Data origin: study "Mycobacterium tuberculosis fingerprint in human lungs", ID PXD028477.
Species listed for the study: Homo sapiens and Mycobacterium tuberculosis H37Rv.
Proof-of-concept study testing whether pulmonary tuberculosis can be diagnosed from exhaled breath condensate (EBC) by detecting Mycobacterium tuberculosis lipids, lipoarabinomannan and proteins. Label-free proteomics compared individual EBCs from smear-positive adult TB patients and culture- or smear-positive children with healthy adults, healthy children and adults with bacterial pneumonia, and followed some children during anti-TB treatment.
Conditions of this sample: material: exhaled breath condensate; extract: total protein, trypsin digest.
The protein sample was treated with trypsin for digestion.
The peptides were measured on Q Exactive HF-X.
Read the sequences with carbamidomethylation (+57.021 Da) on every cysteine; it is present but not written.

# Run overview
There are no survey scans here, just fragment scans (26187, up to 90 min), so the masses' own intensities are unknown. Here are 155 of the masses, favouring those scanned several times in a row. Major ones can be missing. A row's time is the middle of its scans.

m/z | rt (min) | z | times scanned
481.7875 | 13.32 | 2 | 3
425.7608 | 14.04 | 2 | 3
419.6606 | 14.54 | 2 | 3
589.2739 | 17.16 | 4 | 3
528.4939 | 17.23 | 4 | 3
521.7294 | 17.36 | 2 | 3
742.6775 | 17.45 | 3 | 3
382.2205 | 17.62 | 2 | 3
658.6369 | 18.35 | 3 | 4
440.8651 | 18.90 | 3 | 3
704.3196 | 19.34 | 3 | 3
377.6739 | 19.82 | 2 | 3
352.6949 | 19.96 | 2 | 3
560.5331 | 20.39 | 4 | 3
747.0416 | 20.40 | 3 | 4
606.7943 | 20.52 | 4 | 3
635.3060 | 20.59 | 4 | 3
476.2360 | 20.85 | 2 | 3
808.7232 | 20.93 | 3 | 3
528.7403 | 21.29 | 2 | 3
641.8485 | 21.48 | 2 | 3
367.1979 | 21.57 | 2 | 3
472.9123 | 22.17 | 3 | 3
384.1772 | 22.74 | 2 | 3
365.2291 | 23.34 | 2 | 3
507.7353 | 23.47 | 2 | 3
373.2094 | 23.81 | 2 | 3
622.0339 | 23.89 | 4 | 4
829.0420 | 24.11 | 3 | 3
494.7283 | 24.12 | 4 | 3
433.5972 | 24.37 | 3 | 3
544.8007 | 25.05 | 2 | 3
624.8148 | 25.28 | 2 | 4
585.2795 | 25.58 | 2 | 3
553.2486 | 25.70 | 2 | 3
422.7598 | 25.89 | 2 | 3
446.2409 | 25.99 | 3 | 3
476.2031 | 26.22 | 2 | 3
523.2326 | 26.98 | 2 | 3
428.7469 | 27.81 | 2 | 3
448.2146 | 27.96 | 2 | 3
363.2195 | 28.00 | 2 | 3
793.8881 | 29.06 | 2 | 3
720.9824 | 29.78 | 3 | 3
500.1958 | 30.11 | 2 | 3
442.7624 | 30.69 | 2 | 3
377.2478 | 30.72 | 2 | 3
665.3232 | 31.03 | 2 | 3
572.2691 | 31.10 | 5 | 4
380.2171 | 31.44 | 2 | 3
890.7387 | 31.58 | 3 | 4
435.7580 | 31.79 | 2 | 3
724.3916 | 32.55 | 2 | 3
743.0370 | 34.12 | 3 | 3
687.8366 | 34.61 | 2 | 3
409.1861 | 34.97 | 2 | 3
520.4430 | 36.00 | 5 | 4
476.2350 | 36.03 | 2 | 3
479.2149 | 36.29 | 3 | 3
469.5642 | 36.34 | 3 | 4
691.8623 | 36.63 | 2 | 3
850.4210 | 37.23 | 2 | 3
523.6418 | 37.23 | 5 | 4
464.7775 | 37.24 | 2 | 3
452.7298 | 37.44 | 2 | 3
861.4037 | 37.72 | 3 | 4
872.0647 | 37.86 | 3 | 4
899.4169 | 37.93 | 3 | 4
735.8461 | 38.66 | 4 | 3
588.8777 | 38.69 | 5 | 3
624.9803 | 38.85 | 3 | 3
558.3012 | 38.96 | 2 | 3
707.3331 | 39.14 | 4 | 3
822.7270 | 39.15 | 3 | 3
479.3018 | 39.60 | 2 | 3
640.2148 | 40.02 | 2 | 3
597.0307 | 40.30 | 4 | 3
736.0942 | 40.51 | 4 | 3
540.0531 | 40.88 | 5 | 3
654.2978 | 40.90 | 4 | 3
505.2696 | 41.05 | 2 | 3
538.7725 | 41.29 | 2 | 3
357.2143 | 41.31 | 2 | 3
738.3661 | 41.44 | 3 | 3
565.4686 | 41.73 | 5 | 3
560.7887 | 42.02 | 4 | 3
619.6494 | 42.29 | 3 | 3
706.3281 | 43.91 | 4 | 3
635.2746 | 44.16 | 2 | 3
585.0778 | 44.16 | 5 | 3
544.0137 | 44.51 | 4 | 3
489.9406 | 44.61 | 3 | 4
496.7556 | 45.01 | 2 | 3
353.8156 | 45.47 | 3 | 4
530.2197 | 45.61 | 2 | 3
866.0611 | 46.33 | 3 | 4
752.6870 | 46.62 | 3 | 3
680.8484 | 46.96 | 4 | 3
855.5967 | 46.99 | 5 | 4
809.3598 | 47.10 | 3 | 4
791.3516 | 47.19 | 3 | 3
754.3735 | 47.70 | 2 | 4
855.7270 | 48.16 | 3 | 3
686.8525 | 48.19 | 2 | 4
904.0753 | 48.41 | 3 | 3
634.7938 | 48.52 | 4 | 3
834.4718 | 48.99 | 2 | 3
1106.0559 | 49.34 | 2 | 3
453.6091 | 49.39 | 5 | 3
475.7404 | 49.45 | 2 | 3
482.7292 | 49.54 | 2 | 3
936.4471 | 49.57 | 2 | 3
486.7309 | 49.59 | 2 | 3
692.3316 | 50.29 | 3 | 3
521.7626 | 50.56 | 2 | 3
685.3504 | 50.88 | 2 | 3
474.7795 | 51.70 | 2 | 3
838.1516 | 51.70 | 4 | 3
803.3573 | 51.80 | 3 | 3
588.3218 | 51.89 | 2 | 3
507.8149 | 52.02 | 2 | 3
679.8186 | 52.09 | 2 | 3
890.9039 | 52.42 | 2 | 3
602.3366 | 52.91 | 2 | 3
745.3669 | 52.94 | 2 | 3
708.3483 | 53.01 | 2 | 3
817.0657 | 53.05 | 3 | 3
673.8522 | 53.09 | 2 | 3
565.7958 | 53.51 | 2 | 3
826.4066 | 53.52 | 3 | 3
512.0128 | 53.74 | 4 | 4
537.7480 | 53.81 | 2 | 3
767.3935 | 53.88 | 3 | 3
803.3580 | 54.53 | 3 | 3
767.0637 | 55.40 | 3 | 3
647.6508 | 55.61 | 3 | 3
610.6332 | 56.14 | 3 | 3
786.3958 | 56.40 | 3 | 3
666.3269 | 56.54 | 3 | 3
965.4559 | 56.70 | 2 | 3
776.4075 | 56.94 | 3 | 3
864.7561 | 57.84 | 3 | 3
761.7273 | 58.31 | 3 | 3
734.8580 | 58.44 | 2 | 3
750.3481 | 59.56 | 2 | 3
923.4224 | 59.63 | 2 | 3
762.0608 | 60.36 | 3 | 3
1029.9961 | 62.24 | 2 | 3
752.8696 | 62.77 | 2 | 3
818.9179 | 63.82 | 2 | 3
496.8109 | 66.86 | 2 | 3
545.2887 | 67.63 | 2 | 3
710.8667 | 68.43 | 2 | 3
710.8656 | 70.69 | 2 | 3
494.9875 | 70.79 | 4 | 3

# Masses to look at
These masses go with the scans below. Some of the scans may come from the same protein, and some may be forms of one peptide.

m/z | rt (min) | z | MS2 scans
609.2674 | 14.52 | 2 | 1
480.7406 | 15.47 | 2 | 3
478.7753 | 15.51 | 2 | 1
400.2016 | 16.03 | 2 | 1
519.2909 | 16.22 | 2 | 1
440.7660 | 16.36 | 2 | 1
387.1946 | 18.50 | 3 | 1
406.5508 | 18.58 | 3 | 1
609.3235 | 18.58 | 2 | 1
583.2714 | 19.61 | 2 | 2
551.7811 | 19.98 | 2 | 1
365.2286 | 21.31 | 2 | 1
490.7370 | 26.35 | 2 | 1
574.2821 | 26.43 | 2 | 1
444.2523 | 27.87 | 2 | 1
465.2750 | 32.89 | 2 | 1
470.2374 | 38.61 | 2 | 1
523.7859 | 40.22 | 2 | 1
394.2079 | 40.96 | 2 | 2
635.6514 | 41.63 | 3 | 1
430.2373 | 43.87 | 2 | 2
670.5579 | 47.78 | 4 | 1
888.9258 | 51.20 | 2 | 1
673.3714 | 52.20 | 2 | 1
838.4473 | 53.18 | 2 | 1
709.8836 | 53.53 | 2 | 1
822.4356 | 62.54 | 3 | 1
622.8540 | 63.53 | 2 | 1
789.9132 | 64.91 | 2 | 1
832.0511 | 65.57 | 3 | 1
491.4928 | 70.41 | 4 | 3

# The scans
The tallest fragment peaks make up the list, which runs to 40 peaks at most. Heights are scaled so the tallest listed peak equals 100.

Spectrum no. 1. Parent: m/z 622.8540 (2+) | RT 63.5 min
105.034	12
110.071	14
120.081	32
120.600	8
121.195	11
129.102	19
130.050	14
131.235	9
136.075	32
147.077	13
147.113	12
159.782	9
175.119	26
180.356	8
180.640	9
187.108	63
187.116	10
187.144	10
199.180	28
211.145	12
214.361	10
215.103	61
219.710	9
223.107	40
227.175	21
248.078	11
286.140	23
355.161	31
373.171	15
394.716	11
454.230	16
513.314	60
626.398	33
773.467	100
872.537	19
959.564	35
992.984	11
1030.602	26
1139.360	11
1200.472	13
Interpreted peaks: y1 +R 175.12, y4 +PLQ 513.31, y5 +L 626.40, y6 +F 773.47, y7 +V 872.54, y8 +S 959.56, y9 +A 1030.60, b2 +DV 215.10, b3 +A 286.14, b4 +S 373.17, b4-H2O 355.16, b5-H2O 454.23, a2 187.11, int LP 211.15, immonium F 120.08
Proposed peptides:
* DVASVFLPLQR (secure, 99%)

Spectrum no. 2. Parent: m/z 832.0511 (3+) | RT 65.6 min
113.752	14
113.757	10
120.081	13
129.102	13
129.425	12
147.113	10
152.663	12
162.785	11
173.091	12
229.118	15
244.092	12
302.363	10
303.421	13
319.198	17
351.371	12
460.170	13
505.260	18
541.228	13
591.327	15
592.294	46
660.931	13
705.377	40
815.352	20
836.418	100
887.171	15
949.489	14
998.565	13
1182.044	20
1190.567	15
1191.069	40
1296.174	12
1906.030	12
Interpreted peaks: y1 +K 147.11, y3 +TA 319.20, y5 +GE 505.26, y6 +S 592.29, y7 +L 705.38, y8 +M 836.42, b5 460.17, b9 815.35, y1-H2O 129.10, b6-H2O 541.23, a2 173.09, int LD 229.12, int DGA 244.09
Proposed peptides:
* AEGSDVANAVLDGADCIMLSGETAK (probable, 90%)

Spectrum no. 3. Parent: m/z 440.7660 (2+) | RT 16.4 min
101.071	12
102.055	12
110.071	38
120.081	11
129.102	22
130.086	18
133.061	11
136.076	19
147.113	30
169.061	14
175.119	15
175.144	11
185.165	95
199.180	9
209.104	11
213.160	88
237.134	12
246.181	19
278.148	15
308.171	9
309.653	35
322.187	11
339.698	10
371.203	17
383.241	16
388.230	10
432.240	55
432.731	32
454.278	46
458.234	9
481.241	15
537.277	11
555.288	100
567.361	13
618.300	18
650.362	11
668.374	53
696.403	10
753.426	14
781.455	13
Interpreted peaks: y1 +K 147.11, y3 +HS 371.20, y4 +S 458.23, y5 +P 555.29, y5++ 278.15, y6 +L 668.37, y7 +L 781.46, b2 +VL 213.16, y1-H2O 129.10, y1-NH3 130.09, y5-H2O 537.28, y6-H2O 650.36, a2 185.17, immonium H 110.07
Proposed peptides:
* VLLPSHSK (secure, 99%)

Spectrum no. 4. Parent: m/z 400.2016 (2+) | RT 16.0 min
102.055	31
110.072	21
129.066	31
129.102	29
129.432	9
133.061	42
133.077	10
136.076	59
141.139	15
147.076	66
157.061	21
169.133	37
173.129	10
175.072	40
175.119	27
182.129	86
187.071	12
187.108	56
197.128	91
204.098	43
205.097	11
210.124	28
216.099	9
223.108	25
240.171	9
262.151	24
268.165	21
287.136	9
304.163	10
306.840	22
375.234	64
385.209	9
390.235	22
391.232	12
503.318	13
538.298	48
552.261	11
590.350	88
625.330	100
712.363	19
Interpreted peaks: y1 +R 175.12, y2 +S 262.15, y3 +L 375.23, y4 +Y 538.30, y5 +S 625.33, y6 +S 712.36, b2 +SS 175.07, y5-H2O++ 304.16, b2-H2O 157.06, a2 147.08, immonium Y 136.08
Proposed peptides:
* SSSYLSR (secure, 99%)

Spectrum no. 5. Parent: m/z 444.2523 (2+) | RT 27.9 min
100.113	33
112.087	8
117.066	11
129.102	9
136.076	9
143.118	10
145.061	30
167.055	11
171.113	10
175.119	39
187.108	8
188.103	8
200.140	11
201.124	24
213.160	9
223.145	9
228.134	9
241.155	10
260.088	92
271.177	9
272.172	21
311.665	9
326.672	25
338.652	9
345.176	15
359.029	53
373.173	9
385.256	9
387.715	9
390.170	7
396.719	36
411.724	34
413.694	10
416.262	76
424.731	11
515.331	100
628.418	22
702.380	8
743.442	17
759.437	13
Interpreted peaks: y1 +R 175.12, y4 +GAI 416.26, y5 +V 515.33, y6 +I 628.42, y7 +D 743.44, b2 +SG 145.06, b3 +D 260.09, b4 +I 373.17, y2-NH3 271.18, a2 117.07, a4 345.18, int IV 213.16, int VGA 228.13, immonium R-NH3 112.09
Proposed peptides:
* SGDIVGAIR (secure, 99%)

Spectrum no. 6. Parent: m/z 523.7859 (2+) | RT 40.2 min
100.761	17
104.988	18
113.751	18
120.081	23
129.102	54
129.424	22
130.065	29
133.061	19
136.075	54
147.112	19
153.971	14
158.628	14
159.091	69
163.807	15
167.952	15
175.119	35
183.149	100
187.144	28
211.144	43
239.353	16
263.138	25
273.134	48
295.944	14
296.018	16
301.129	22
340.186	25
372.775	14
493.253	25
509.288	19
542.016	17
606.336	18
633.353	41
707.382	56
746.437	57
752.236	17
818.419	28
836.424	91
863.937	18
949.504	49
Interpreted peaks: y1 +R 175.12, y4 +GNF 493.25, y5 +L 606.34, y6 +T 707.38, y7 +E 836.42, y8 +L 949.50, b2 +PL 211.14, b3 +E 340.19, y7-H2O 818.42, a2 183.15, immonium F 120.08
Proposed peptides:
* PLETLGNFR (secure, 99%)

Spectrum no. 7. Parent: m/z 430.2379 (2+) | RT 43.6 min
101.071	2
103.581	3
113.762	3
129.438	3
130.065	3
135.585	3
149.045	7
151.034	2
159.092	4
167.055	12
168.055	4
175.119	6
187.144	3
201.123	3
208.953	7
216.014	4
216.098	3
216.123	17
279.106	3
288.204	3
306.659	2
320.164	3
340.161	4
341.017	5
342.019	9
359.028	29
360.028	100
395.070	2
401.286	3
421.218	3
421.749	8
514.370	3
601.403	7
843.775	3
Interpreted peaks: y1 +R 175.12, y2 +L 288.20, y3 +L 401.29, y4 +L 514.37, y5 +S 601.40, immonium Q 101.07
Proposed peptides:
* [-17.0265]-QM[+15.9949]SLLLR (probable, 90%)

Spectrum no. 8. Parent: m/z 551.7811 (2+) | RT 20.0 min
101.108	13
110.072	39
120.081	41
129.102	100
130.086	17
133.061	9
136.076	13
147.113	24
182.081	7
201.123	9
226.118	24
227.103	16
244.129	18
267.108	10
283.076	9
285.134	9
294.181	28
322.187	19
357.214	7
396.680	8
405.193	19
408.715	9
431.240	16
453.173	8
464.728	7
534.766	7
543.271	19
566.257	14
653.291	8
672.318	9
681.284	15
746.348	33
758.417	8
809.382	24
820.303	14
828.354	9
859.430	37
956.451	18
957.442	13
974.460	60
Interpreted peaks: no assignments
Proposed peptides: no peptide assigned

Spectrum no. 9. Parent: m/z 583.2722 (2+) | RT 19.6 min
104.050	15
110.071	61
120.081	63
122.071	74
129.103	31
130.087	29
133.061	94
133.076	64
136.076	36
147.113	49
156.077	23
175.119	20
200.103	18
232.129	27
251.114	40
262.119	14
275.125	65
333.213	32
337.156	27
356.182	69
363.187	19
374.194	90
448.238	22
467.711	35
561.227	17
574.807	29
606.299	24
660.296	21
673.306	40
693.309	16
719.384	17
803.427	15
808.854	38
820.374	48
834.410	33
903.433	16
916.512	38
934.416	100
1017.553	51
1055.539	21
Interpreted peaks: y1 +N 133.06, y2 +V 232.13, b2 +HH 275.13, b3 +V 374.19, b6 +PSD 673.31, b6++ 337.16, b7 +F 820.37, b8 +N 934.42, b8++ 467.71, b3-H2O 356.18, int FN 262.12, int PSDFN 561.23, int PSDFNV 660.30, immonium H 110.07, immonium F 120.08
Proposed peptides:
* HHVPSDFNVN (secure, 99%)

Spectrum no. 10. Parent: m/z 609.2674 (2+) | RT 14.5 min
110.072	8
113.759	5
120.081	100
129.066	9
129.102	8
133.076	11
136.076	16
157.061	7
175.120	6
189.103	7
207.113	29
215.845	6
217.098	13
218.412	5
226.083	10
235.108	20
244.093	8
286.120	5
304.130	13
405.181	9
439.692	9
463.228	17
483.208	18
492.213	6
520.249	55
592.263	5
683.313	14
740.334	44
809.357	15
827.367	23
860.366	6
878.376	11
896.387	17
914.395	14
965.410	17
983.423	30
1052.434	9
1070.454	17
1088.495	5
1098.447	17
Interpreted peaks: y1 +R 175.12, y5 463.23, y6 +G 520.25, y7 +Y 683.31, y8 +G 740.33, y9 +S 827.37, y10 +S 914.40, y11 +S[-18.0106] 983.42, y11++ 492.21, y12 +S 1070.45, b2 +FS 235.11, b3 +S[-18.0106] 304.13, y9-H2O 809.36, y9-H2O++ 405.18, y10-H2O 896.39, y11-H2O 965.41, y11-H2O++ 483.21, y12-H2O 1052.43, b2-H2O 217.10, b3-H2O 286.12, a2 207.11, int SS[-18.0106]-CO 129.07, int SS[-18.0106] 157.06, int SS[-18.0106]S-H2O 226.08, int SS[-18.0106]S 244.09, immonium F 120.08, immonium Y 136.08
Proposed peptides:
* FSS[-18.0106]SSGYGGGSSR (outside chance, 35%)
* FSSSS[-18.0106]GYGGGSSR (outside chance, 35%)
* FSSS[-18.0106]SGYGGGSSR (outside chance, 20%)
The peaks do not settle the modification site.

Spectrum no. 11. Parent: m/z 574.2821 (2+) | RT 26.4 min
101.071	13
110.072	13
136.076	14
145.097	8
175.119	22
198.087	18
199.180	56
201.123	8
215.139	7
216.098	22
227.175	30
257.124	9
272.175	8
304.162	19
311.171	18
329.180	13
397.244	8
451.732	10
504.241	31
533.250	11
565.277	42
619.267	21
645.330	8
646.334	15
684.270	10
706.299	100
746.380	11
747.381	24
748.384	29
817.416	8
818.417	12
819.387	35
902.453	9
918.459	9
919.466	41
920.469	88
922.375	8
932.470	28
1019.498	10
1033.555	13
Interpreted peaks: y1 +R 175.12, y2 +E 304.16, y4 +AE 504.24, y5 +D 619.27, y6 +S 706.30, y7 +I 819.39, y8 +L 932.47, y9 +S 1019.50, b2 +QS 216.10, b3 +L 329.18, b2-H2O 198.09, b3-H2O 311.17, a1 101.07, p-H2O++ 565.28, int LI-CO 199.18, int SL 201.12, int LI 227.18
Proposed peptides:
* QSLISDAEER (secure, 99%)

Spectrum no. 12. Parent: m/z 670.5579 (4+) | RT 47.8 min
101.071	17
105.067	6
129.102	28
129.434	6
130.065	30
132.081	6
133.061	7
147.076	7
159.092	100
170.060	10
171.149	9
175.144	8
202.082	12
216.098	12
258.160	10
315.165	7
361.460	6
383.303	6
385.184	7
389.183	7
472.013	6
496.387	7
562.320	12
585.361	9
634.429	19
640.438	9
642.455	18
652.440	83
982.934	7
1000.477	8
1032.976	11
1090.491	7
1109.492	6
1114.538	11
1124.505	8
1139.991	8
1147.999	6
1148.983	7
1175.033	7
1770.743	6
Interpreted peaks: no assignments
Proposed peptides: not identified

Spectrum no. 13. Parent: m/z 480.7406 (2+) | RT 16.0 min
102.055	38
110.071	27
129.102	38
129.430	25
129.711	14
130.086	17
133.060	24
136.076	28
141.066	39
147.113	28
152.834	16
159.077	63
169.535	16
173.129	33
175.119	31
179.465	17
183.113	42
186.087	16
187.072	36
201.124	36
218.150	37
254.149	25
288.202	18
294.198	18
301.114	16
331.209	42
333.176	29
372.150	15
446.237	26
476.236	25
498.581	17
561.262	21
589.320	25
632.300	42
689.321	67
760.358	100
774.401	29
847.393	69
Interpreted peaks: y1 +R 175.12, y3 +VG 331.21, y4 +D 446.24, y5 +D 561.26, y6 +A 632.30, y7 +G 689.32, y8 +A 760.36, y9 +S 847.39, b2 +LS 201.12, b2-H2O 183.11, b3-H2O 254.15, a2 173.13, int SA-H2O 141.07, int SA 159.08, int AD 187.07
Proposed peptides:
* LSAGADDVGR (secure, 99%)

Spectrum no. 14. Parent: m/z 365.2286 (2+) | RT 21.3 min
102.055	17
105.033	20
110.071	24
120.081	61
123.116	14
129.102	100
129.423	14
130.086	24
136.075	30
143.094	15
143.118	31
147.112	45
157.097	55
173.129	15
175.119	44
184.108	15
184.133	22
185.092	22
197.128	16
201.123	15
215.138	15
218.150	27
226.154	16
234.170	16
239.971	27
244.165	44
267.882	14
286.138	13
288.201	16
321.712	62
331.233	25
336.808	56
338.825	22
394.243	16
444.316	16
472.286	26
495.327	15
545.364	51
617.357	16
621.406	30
Interpreted peaks: y1 +K 147.11, y2 +A 218.15, y3 +L 331.23, y4 +L 444.32, y5 +T 545.36, y6++ +P 321.71, b2 +SP 185.09, b3 +T 286.14, y1-H2O 129.10, y1-NH3 130.09, y2-NH3 201.12, a2 157.10
Proposed peptides:
* SPTLLAK (secure, 99%)

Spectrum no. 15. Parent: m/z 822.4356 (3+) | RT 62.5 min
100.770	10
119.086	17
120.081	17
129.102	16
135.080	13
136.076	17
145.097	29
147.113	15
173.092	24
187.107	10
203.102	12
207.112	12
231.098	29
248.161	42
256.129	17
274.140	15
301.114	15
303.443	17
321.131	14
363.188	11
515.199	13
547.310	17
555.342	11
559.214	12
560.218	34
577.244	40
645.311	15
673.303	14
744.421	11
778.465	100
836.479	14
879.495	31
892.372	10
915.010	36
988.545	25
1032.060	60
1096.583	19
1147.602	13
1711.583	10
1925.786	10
Interpreted peaks: y1 +K 147.11, y2 +T 248.16, y3 +D 363.19, y5 +AL 547.31, y14++ 778.47, y16++ +SD 879.50, y17++ +A 915.01, y18++ +F 988.55, y19++ +S 1032.06, y20++ +E 1096.58, b2 +TA 173.09, b3 +T 274.14, y1-H2O 129.10, b3-H2O 256.13, b9-H2O 892.37, a2 145.10, int TE-CO 203.10, int TE 231.10, immonium F 120.08, immonium Y 136.08
Proposed peptides:
* TATESFASDPILYRPVAVALDTK (secure, 99%)

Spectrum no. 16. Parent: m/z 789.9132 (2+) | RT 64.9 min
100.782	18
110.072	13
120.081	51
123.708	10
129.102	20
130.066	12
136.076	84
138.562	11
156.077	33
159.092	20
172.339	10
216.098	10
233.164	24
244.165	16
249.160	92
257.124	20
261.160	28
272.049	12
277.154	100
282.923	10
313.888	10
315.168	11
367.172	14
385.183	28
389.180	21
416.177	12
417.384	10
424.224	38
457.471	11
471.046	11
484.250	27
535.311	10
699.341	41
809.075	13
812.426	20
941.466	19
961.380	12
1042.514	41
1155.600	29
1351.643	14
Interpreted peaks: y1 +H 156.08, y2 +T 257.12, y3 +Q 385.18, y4 +V 484.25, y6 +SQ 699.34, y7 +L 812.43, y8 +E 941.47, y9 +T 1042.51, y10 +L 1155.60, b2 +YL 277.15, b3 +F 424.22, y3-H2O 367.17, a2 249.16, int SQ 216.10, int LF-CO 233.16, int LF 261.16, int SQV 315.17, immonium H 110.07, immonium F 120.08, immonium Y 136.08
Proposed peptides:
* YLFLTELSQVQTH (secure, 99%)

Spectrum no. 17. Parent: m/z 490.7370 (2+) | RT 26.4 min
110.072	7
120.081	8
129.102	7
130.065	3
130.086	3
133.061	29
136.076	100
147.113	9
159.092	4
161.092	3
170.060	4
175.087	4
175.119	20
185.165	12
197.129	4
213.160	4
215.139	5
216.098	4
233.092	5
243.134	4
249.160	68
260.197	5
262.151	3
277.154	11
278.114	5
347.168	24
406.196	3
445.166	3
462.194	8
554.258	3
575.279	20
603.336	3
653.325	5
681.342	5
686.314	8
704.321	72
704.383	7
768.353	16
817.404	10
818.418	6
Interpreted peaks: y1 +R 175.12, y3 +GD 347.17, y4 +D 462.19, y5 +L 575.28, y6 +E 704.32, y7 +I 817.40, b2 +YI 277.15, b3 +E 406.20, y4-NH3 445.17, y6-H2O 686.31, a2 249.16, int IE-CO 215.14, int IE 243.13, immonium Y 136.08
Proposed peptides:
* YIELDGDR (secure, 99%)

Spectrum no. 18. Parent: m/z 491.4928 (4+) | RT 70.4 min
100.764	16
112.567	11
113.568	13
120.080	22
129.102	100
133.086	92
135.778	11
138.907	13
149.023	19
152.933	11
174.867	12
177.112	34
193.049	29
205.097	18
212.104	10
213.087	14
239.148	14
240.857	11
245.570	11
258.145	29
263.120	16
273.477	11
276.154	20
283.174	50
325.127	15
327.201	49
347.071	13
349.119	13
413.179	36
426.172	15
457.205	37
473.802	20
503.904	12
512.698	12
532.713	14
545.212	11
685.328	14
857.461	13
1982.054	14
Interpreted peaks: no assignments
Proposed peptides: none found

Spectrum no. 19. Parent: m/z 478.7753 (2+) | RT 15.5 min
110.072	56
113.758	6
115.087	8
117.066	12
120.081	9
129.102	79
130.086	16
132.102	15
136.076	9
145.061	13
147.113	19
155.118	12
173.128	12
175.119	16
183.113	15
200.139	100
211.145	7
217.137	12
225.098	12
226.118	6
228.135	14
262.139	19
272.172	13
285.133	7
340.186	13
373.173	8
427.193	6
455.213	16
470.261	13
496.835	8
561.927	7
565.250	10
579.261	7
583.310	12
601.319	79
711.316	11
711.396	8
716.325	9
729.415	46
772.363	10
Interpreted peaks: no assignments
Proposed peptides: unassigned

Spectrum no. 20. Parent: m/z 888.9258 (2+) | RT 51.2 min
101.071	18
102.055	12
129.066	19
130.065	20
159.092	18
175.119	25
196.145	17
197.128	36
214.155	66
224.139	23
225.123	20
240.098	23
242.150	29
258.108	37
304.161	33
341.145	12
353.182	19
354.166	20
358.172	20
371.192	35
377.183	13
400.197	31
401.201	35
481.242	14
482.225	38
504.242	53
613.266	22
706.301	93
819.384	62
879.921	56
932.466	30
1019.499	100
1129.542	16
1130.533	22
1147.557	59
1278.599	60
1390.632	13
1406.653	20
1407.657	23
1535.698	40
Relative to scan 11, this peptide measures about 629.29 Da heavier. Shared peaks include that scan's y1, y2, y4, y6, y7, y8 and y9.
Interpreted peaks: y1 +R 175.12, y2 +E 304.16, y4 +AE 504.24, y6 +SD 706.30, y7 +I 819.38, y8 +L 932.47, y9 +S 1019.50, y10 +Q 1147.56, y11 +M 1278.60, y12 +Q 1406.65, y13 +E 1535.70, b2 +QI 242.15, b3 +E 371.19, y10-H2O 1129.54, y10-NH3 1130.53, b2-H2O 224.14, b2-NH3 225.12, b3-H2O 353.18, b3-NH3 354.17, b4-H2O 481.24, b4-NH3 482.23, b5-NH3 613.27, a1 101.07, a2 214.16, p-H2O++ 879.92, int EQ-H2O 240.10, int EQ 258.11, immonium E 102.06, y12 isotope 1407.66
Proposed peptides:
* QIEQMQSLISDAEER (secure, 99%)

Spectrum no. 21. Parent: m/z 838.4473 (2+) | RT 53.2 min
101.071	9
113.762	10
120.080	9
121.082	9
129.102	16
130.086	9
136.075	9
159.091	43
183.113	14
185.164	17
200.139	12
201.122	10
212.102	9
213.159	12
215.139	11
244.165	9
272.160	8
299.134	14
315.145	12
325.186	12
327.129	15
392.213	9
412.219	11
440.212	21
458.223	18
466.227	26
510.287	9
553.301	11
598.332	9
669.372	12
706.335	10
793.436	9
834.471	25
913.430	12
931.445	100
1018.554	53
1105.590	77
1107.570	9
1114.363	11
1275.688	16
Interpreted peaks: y4 510.29, y7 +PNL 834.47, y9 +PS 1018.55, y10 +S 1105.59, y10++ 553.30, y12 +GI 1275.69, b5 458.22, y1-H2O 129.10, y1-NH3 130.09, b5-H2O 440.21, a3 272.16, int SPN 299.13, int PNL 325.19, int SPNL 412.22, immonium Y 136.08
Proposed peptides:
* ADLTGISPSPNLYLSK (probable, 90%)
Probably mixed in: VLWQAAGPDTISGATIPQGEQSTGK (3+), giving b2 213.16, y4 392.21, b5 598.33, b6 669.37, y7 706.34, y9 931.45

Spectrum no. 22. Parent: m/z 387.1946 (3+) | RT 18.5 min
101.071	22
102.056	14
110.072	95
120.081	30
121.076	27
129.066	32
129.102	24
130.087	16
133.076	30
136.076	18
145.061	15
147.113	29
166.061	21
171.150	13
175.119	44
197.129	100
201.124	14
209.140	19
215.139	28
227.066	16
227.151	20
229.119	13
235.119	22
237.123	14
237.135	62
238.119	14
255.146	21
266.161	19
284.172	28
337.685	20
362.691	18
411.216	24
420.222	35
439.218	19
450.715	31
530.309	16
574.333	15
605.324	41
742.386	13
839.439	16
Interpreted peaks: y1 +K 147.11, y2 +H 284.17, y4 +FV 530.31, y6++ +GS 337.69, y1-H2O 129.10, y1-NH3 130.09, y2-H2O 266.16, y8-NH3++ 450.72, a1 102.06, a2 215.14, immonium Q 101.07, immonium H 110.07, immonium F 120.08
Proposed peptides:
* EIQDGSFVHK (probable, 90%)

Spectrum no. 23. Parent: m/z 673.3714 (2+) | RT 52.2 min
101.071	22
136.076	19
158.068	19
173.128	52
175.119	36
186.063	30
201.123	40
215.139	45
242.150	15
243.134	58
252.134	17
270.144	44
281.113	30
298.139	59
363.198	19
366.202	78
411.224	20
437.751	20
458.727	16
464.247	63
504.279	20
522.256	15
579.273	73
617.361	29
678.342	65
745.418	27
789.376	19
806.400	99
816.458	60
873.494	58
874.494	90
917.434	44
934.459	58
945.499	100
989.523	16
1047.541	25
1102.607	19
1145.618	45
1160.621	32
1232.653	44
Interpreted peaks: y1 +R 175.12, y4 +SEL 504.28, y5 +L 617.36, y6 +Q 745.42, y7 +A 816.46, y8 +E 945.50, y10 +SI 1145.62, y11 +S 1232.65, b2 +IS 201.12, y8-H2O++ 464.25, b3-H2O 270.14, a2 173.13, immonium Q 101.07
Proposed peptides:
* ISSIEAQLSELR (secure, 99%)

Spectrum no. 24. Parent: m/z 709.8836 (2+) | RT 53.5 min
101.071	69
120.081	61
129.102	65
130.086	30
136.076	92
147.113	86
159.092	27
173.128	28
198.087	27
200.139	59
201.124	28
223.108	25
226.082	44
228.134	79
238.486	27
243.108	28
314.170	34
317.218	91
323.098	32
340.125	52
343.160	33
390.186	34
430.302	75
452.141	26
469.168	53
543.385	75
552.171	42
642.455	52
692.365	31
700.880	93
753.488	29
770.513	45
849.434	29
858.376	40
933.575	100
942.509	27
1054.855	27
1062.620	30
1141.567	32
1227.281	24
Interpreted peaks: y1 +K 147.11, y3 +GI 317.22, y4 +L 430.30, y5 +L 543.39, y6 +V 642.46, y7 +Q 770.51, y8 +Y 933.58, y9 +E 1062.62, b2 +QN 243.11, y1-H2O 129.10, y1-NH3 130.09, y7-NH3 753.49, b2-NH3 226.08, b3-NH3 340.13, b4-NH3 469.17, b7-H2O 858.38, b10-H2O 1141.57, a1 101.07, p-H2O++ 700.88, int QV-CO 200.14, int QV 228.13, immonium Y 136.08
Proposed peptides:
* QNNEYQVLLGIK (secure, 99%)

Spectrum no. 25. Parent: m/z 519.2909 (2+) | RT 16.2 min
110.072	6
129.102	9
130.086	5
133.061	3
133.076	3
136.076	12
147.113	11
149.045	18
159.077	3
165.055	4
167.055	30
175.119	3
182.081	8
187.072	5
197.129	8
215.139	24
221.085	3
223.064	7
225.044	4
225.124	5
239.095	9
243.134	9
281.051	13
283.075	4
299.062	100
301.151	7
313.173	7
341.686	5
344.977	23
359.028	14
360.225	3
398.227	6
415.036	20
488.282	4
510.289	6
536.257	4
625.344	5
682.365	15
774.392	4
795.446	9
Interpreted peaks: y1 +K 147.11, y3 +NV 360.23, y4 +Q 488.28, y5 +H 625.34, y5++ 313.17, y6 +G 682.37, y6++ 341.69, y7 +L 795.45, y7++ 398.23, b2 +EL 243.13, y1-H2O 129.10, y1-NH3 130.09, b2-H2O 225.12, b7-H2O 774.39, a2 215.14, p-H2O++ 510.29, immonium H 110.07
Proposed peptides:
* ELLGHQNVK (secure, 99%)

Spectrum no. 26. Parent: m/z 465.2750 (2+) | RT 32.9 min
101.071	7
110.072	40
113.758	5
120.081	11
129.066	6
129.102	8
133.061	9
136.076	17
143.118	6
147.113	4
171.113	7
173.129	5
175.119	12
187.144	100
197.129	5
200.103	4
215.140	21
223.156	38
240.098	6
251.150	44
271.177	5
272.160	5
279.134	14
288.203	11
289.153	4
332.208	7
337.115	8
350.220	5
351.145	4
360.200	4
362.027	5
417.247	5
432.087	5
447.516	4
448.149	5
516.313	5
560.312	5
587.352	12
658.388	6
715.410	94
Interpreted peaks: y1 +R 175.12, y2 +L 288.20, y3 +E 417.25, y4 +V 516.31, y5 +A 587.35, y6 +A 658.39, y7 +G 715.41, b2 +TL 215.14, b3 +G 272.16, y2-NH3 271.18, b2-H2O 197.13, a2 187.14, int GA-CO 101.07, int GA 129.07, int LG-CO 143.12, int LG 171.11, int GAA 200.10
Proposed peptides:
* TLGAAVELR (secure, 99%)

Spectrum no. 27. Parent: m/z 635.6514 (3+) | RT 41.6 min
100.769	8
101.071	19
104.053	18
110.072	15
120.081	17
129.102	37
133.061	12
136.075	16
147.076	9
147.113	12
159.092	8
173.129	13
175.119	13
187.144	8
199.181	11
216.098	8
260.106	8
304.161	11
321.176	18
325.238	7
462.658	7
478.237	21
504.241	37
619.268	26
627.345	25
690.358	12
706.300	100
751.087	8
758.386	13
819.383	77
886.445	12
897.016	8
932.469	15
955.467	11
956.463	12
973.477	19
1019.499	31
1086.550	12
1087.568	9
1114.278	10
Relative to scan 20, this peptide measures about 128.10 Da heavier. The peaks in common include that scan's y1, y2, y4, y6, y7, y8 and y9.
Interpreted peaks: y1 +R 175.12, y2 +E 304.16, y4 +AE 504.24, y5 +D 619.27, y6 +S 706.30, y7 +I 819.38, y8 +L 932.47, y9 +S 1019.50, b5 627.35, b6 +M 758.39, b7 +Q 886.45, b8 +S 973.48, b2-H2O++ 120.08, b8-H2O 955.47, b8-H2O++ 478.24, int QS 216.10, int QM 260.11, immonium Q 101.07, immonium M 104.05, b8-H2O isotope 956.46
Proposed peptides:
* KQIEQMQSLISDAEER (secure, 99%)

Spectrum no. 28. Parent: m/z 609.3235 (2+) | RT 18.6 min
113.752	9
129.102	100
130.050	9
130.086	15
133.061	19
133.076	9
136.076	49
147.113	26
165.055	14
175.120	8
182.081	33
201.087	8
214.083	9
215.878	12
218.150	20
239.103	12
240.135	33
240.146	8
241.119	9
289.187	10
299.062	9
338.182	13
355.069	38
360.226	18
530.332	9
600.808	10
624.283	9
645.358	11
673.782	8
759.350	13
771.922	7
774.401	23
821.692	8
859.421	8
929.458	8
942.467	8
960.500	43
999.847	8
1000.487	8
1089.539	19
Interpreted peaks: y1 +K 147.11, y2 +A 218.15, y3 +A 289.19, y4 +A 360.23, y6 +AV 530.33, y7 +D 645.36, y8 +E 774.40, y10 +SV 960.50, y11 +E 1089.54, b7 759.35, b9 +VA 929.46, b10 +A 1000.49, y1-H2O 129.10, y1-NH3 130.09, b2-H2O 240.14, b2-NH3 241.12, p-NH3++ 600.81
Proposed peptides:
* KESVEDAVAAAK (secure, 99%)

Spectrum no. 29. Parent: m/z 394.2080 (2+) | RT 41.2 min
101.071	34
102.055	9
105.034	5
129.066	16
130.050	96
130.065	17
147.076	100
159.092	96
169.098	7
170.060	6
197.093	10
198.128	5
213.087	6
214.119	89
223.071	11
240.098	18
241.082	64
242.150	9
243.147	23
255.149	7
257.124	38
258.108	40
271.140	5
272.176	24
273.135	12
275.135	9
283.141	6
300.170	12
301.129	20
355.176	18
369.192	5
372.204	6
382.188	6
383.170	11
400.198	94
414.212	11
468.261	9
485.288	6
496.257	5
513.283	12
Interpreted peaks: y2 +AG 147.08, y3 +Q 275.14, b2 +AG 129.07, b4 +RD 400.20, b5 +I 513.28, y3-H2O 257.12, y3-NH3 258.11, b4-H2O 382.19, b4-NH3 383.17, b5-NH3 496.26, a2 101.07
Proposed peptides:
* AGRDIQAG (probable, 95%)

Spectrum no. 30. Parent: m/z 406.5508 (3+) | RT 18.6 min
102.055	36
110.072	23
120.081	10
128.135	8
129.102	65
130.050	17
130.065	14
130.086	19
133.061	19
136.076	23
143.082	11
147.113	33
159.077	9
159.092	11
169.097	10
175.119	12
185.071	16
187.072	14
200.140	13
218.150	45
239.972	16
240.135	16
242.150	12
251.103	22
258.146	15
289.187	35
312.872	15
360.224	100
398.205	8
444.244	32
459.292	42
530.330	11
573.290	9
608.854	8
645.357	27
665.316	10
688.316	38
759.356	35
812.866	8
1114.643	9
The same neutral mass as scan 28, in a different charge state and at about the same time. Recurring here: scan 28's b7, y1, y2, y3, y4, y6 and y7.
Interpreted peaks: y1 +K 147.11, y2 +A 218.15, y3 +A 289.19, y4 +A 360.22, y5 +V 459.29, y6 +A 530.33, y7 +D 645.36, b2 +KE 258.15, b4 +SV 444.24, b5 +E 573.29, b6 +D 688.32, b7 +A 759.36, y1-H2O 129.10, y1-NH3 130.09, y2-H2O 200.14, b2-H2O 240.14, int AA 143.08, int DA-CO 159.08, int DA 187.07, int AVA 242.15, immonium E 102.06
Proposed peptides:
* KESVEDAVAAAK (secure, 99%)

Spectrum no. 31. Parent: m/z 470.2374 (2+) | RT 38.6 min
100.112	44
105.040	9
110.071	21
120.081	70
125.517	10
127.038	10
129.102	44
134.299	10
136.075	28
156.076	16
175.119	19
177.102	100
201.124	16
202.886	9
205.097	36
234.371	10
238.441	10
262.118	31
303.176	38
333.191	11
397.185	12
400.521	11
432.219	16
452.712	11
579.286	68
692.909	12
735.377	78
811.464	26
Interpreted peaks: y1 +R 175.12, y2 +Q 303.18, y3 +E 432.22, y4 +F 579.29, y6 +GV 735.38, b2 +GF 205.10, b3 +G 262.12, a2 177.10, immonium F 120.08
Proposed peptides:
* GFGVFEQR (secure, 99%)

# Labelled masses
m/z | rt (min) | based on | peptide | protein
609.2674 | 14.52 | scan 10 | FSS[-18.0106]SSGYGGGSSR (site uncertain) | KRT9 (or a close relative)
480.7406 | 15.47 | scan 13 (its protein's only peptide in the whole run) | LSAGADDVGR | dnaN (rests on one peptide)
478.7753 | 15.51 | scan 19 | no label | -
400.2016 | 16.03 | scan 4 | SSSYLSR | KRT9 (or a close relative)
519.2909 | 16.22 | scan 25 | ELLGHQNVK | cysA1
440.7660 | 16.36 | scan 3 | VLLPSHSK | SERPINB12
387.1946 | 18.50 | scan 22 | EIQDGSFVHK | ilvC
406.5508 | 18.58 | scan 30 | KESVEDAVAAAK | groEL1
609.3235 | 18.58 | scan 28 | KESVEDAVAAAK | groEL1
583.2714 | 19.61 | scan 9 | HHVPSDFNVN | KRT23 (or a close relative)
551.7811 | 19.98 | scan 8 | no label | -
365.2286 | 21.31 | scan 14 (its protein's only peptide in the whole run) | SPTLLAK | Possible oxidoreductase (P95159) (rests on one peptide)
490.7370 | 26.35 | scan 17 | YIELDGDR | HAL
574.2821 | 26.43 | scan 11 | QSLISDAEER | KRT77 (or a close relative)
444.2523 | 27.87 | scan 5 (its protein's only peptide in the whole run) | SGDIVGAIR | mpt51 (rests on one peptide)
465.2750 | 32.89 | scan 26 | TLGAAVELR | virR
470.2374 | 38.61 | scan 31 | GFGVFEQR | hupB
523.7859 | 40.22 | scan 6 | PLETLGNFR | NCCRP1
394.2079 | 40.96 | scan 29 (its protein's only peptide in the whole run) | AGRDIQAG | Rv0458 (rests on one peptide)
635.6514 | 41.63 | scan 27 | KQIEQMQSLISDAEER | KRT77 (or a close relative)
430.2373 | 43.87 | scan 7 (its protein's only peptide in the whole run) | [-17.0265]-QM[+15.9949]SLLLR | ATP5F1A (rests on one peptide)
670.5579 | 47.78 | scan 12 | no label | -
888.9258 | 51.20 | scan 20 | QIEQMQSLISDAEER | KRT77 (or a close relative)
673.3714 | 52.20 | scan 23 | ISSIEAQLSELR | KRT13 (or a close relative)
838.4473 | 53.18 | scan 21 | ADLTGISPSPNLYLSK | SERPINB12
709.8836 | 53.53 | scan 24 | QNNEYQVLLGIK | KRT23 (or a close relative)
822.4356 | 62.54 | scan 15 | TATESFASDPILYRPVAVALDTK | PKM
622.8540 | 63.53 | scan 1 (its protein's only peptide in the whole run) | DVASVFLPLQR | Possible secreted protein (P95206) (rests on one peptide)
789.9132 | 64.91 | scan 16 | YLFLTELSQVQTH | KRT77 (or a close relative)
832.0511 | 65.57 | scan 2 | AEGSDVANAVLDGADCIMLSGETAK | PKM
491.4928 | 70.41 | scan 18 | no label | -

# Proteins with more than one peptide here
- Scans 2 and 15: 2 peptides of Pyruvate kinase PKM (PKM, P14618, Homo sapiens). These scans cover residues 93-115 and 343-367 of its 531 residues.
- Scans 3 and 21: 2 peptides of Serpin B12 (SERPINB12, Q96P63, Homo sapiens). These scans cover residues 256-263 and 328-343 of its 405 residues.
- Scans 4 and 10: 2 peptides of Keratin, type I cytoskeletal 9 (KRT9, P35527, Homo sapiens). These scans cover residues 7-13 and 47-59 of its 623 residues.
- Scans 9 and 24: 2 peptides of Keratin, type I cytoskeletal 23 (KRT23, Q9C075, Homo sapiens). These scans cover residues 217-226 and 350-361 of its 422 residues.
- Scans 11, 16, 20 and 27: 4 peptides of Keratin, type II cytoskeletal 1b (KRT77, Q7Z794, Homo sapiens). These scans cover residues 301-313 and 401-416 of its 578 residues.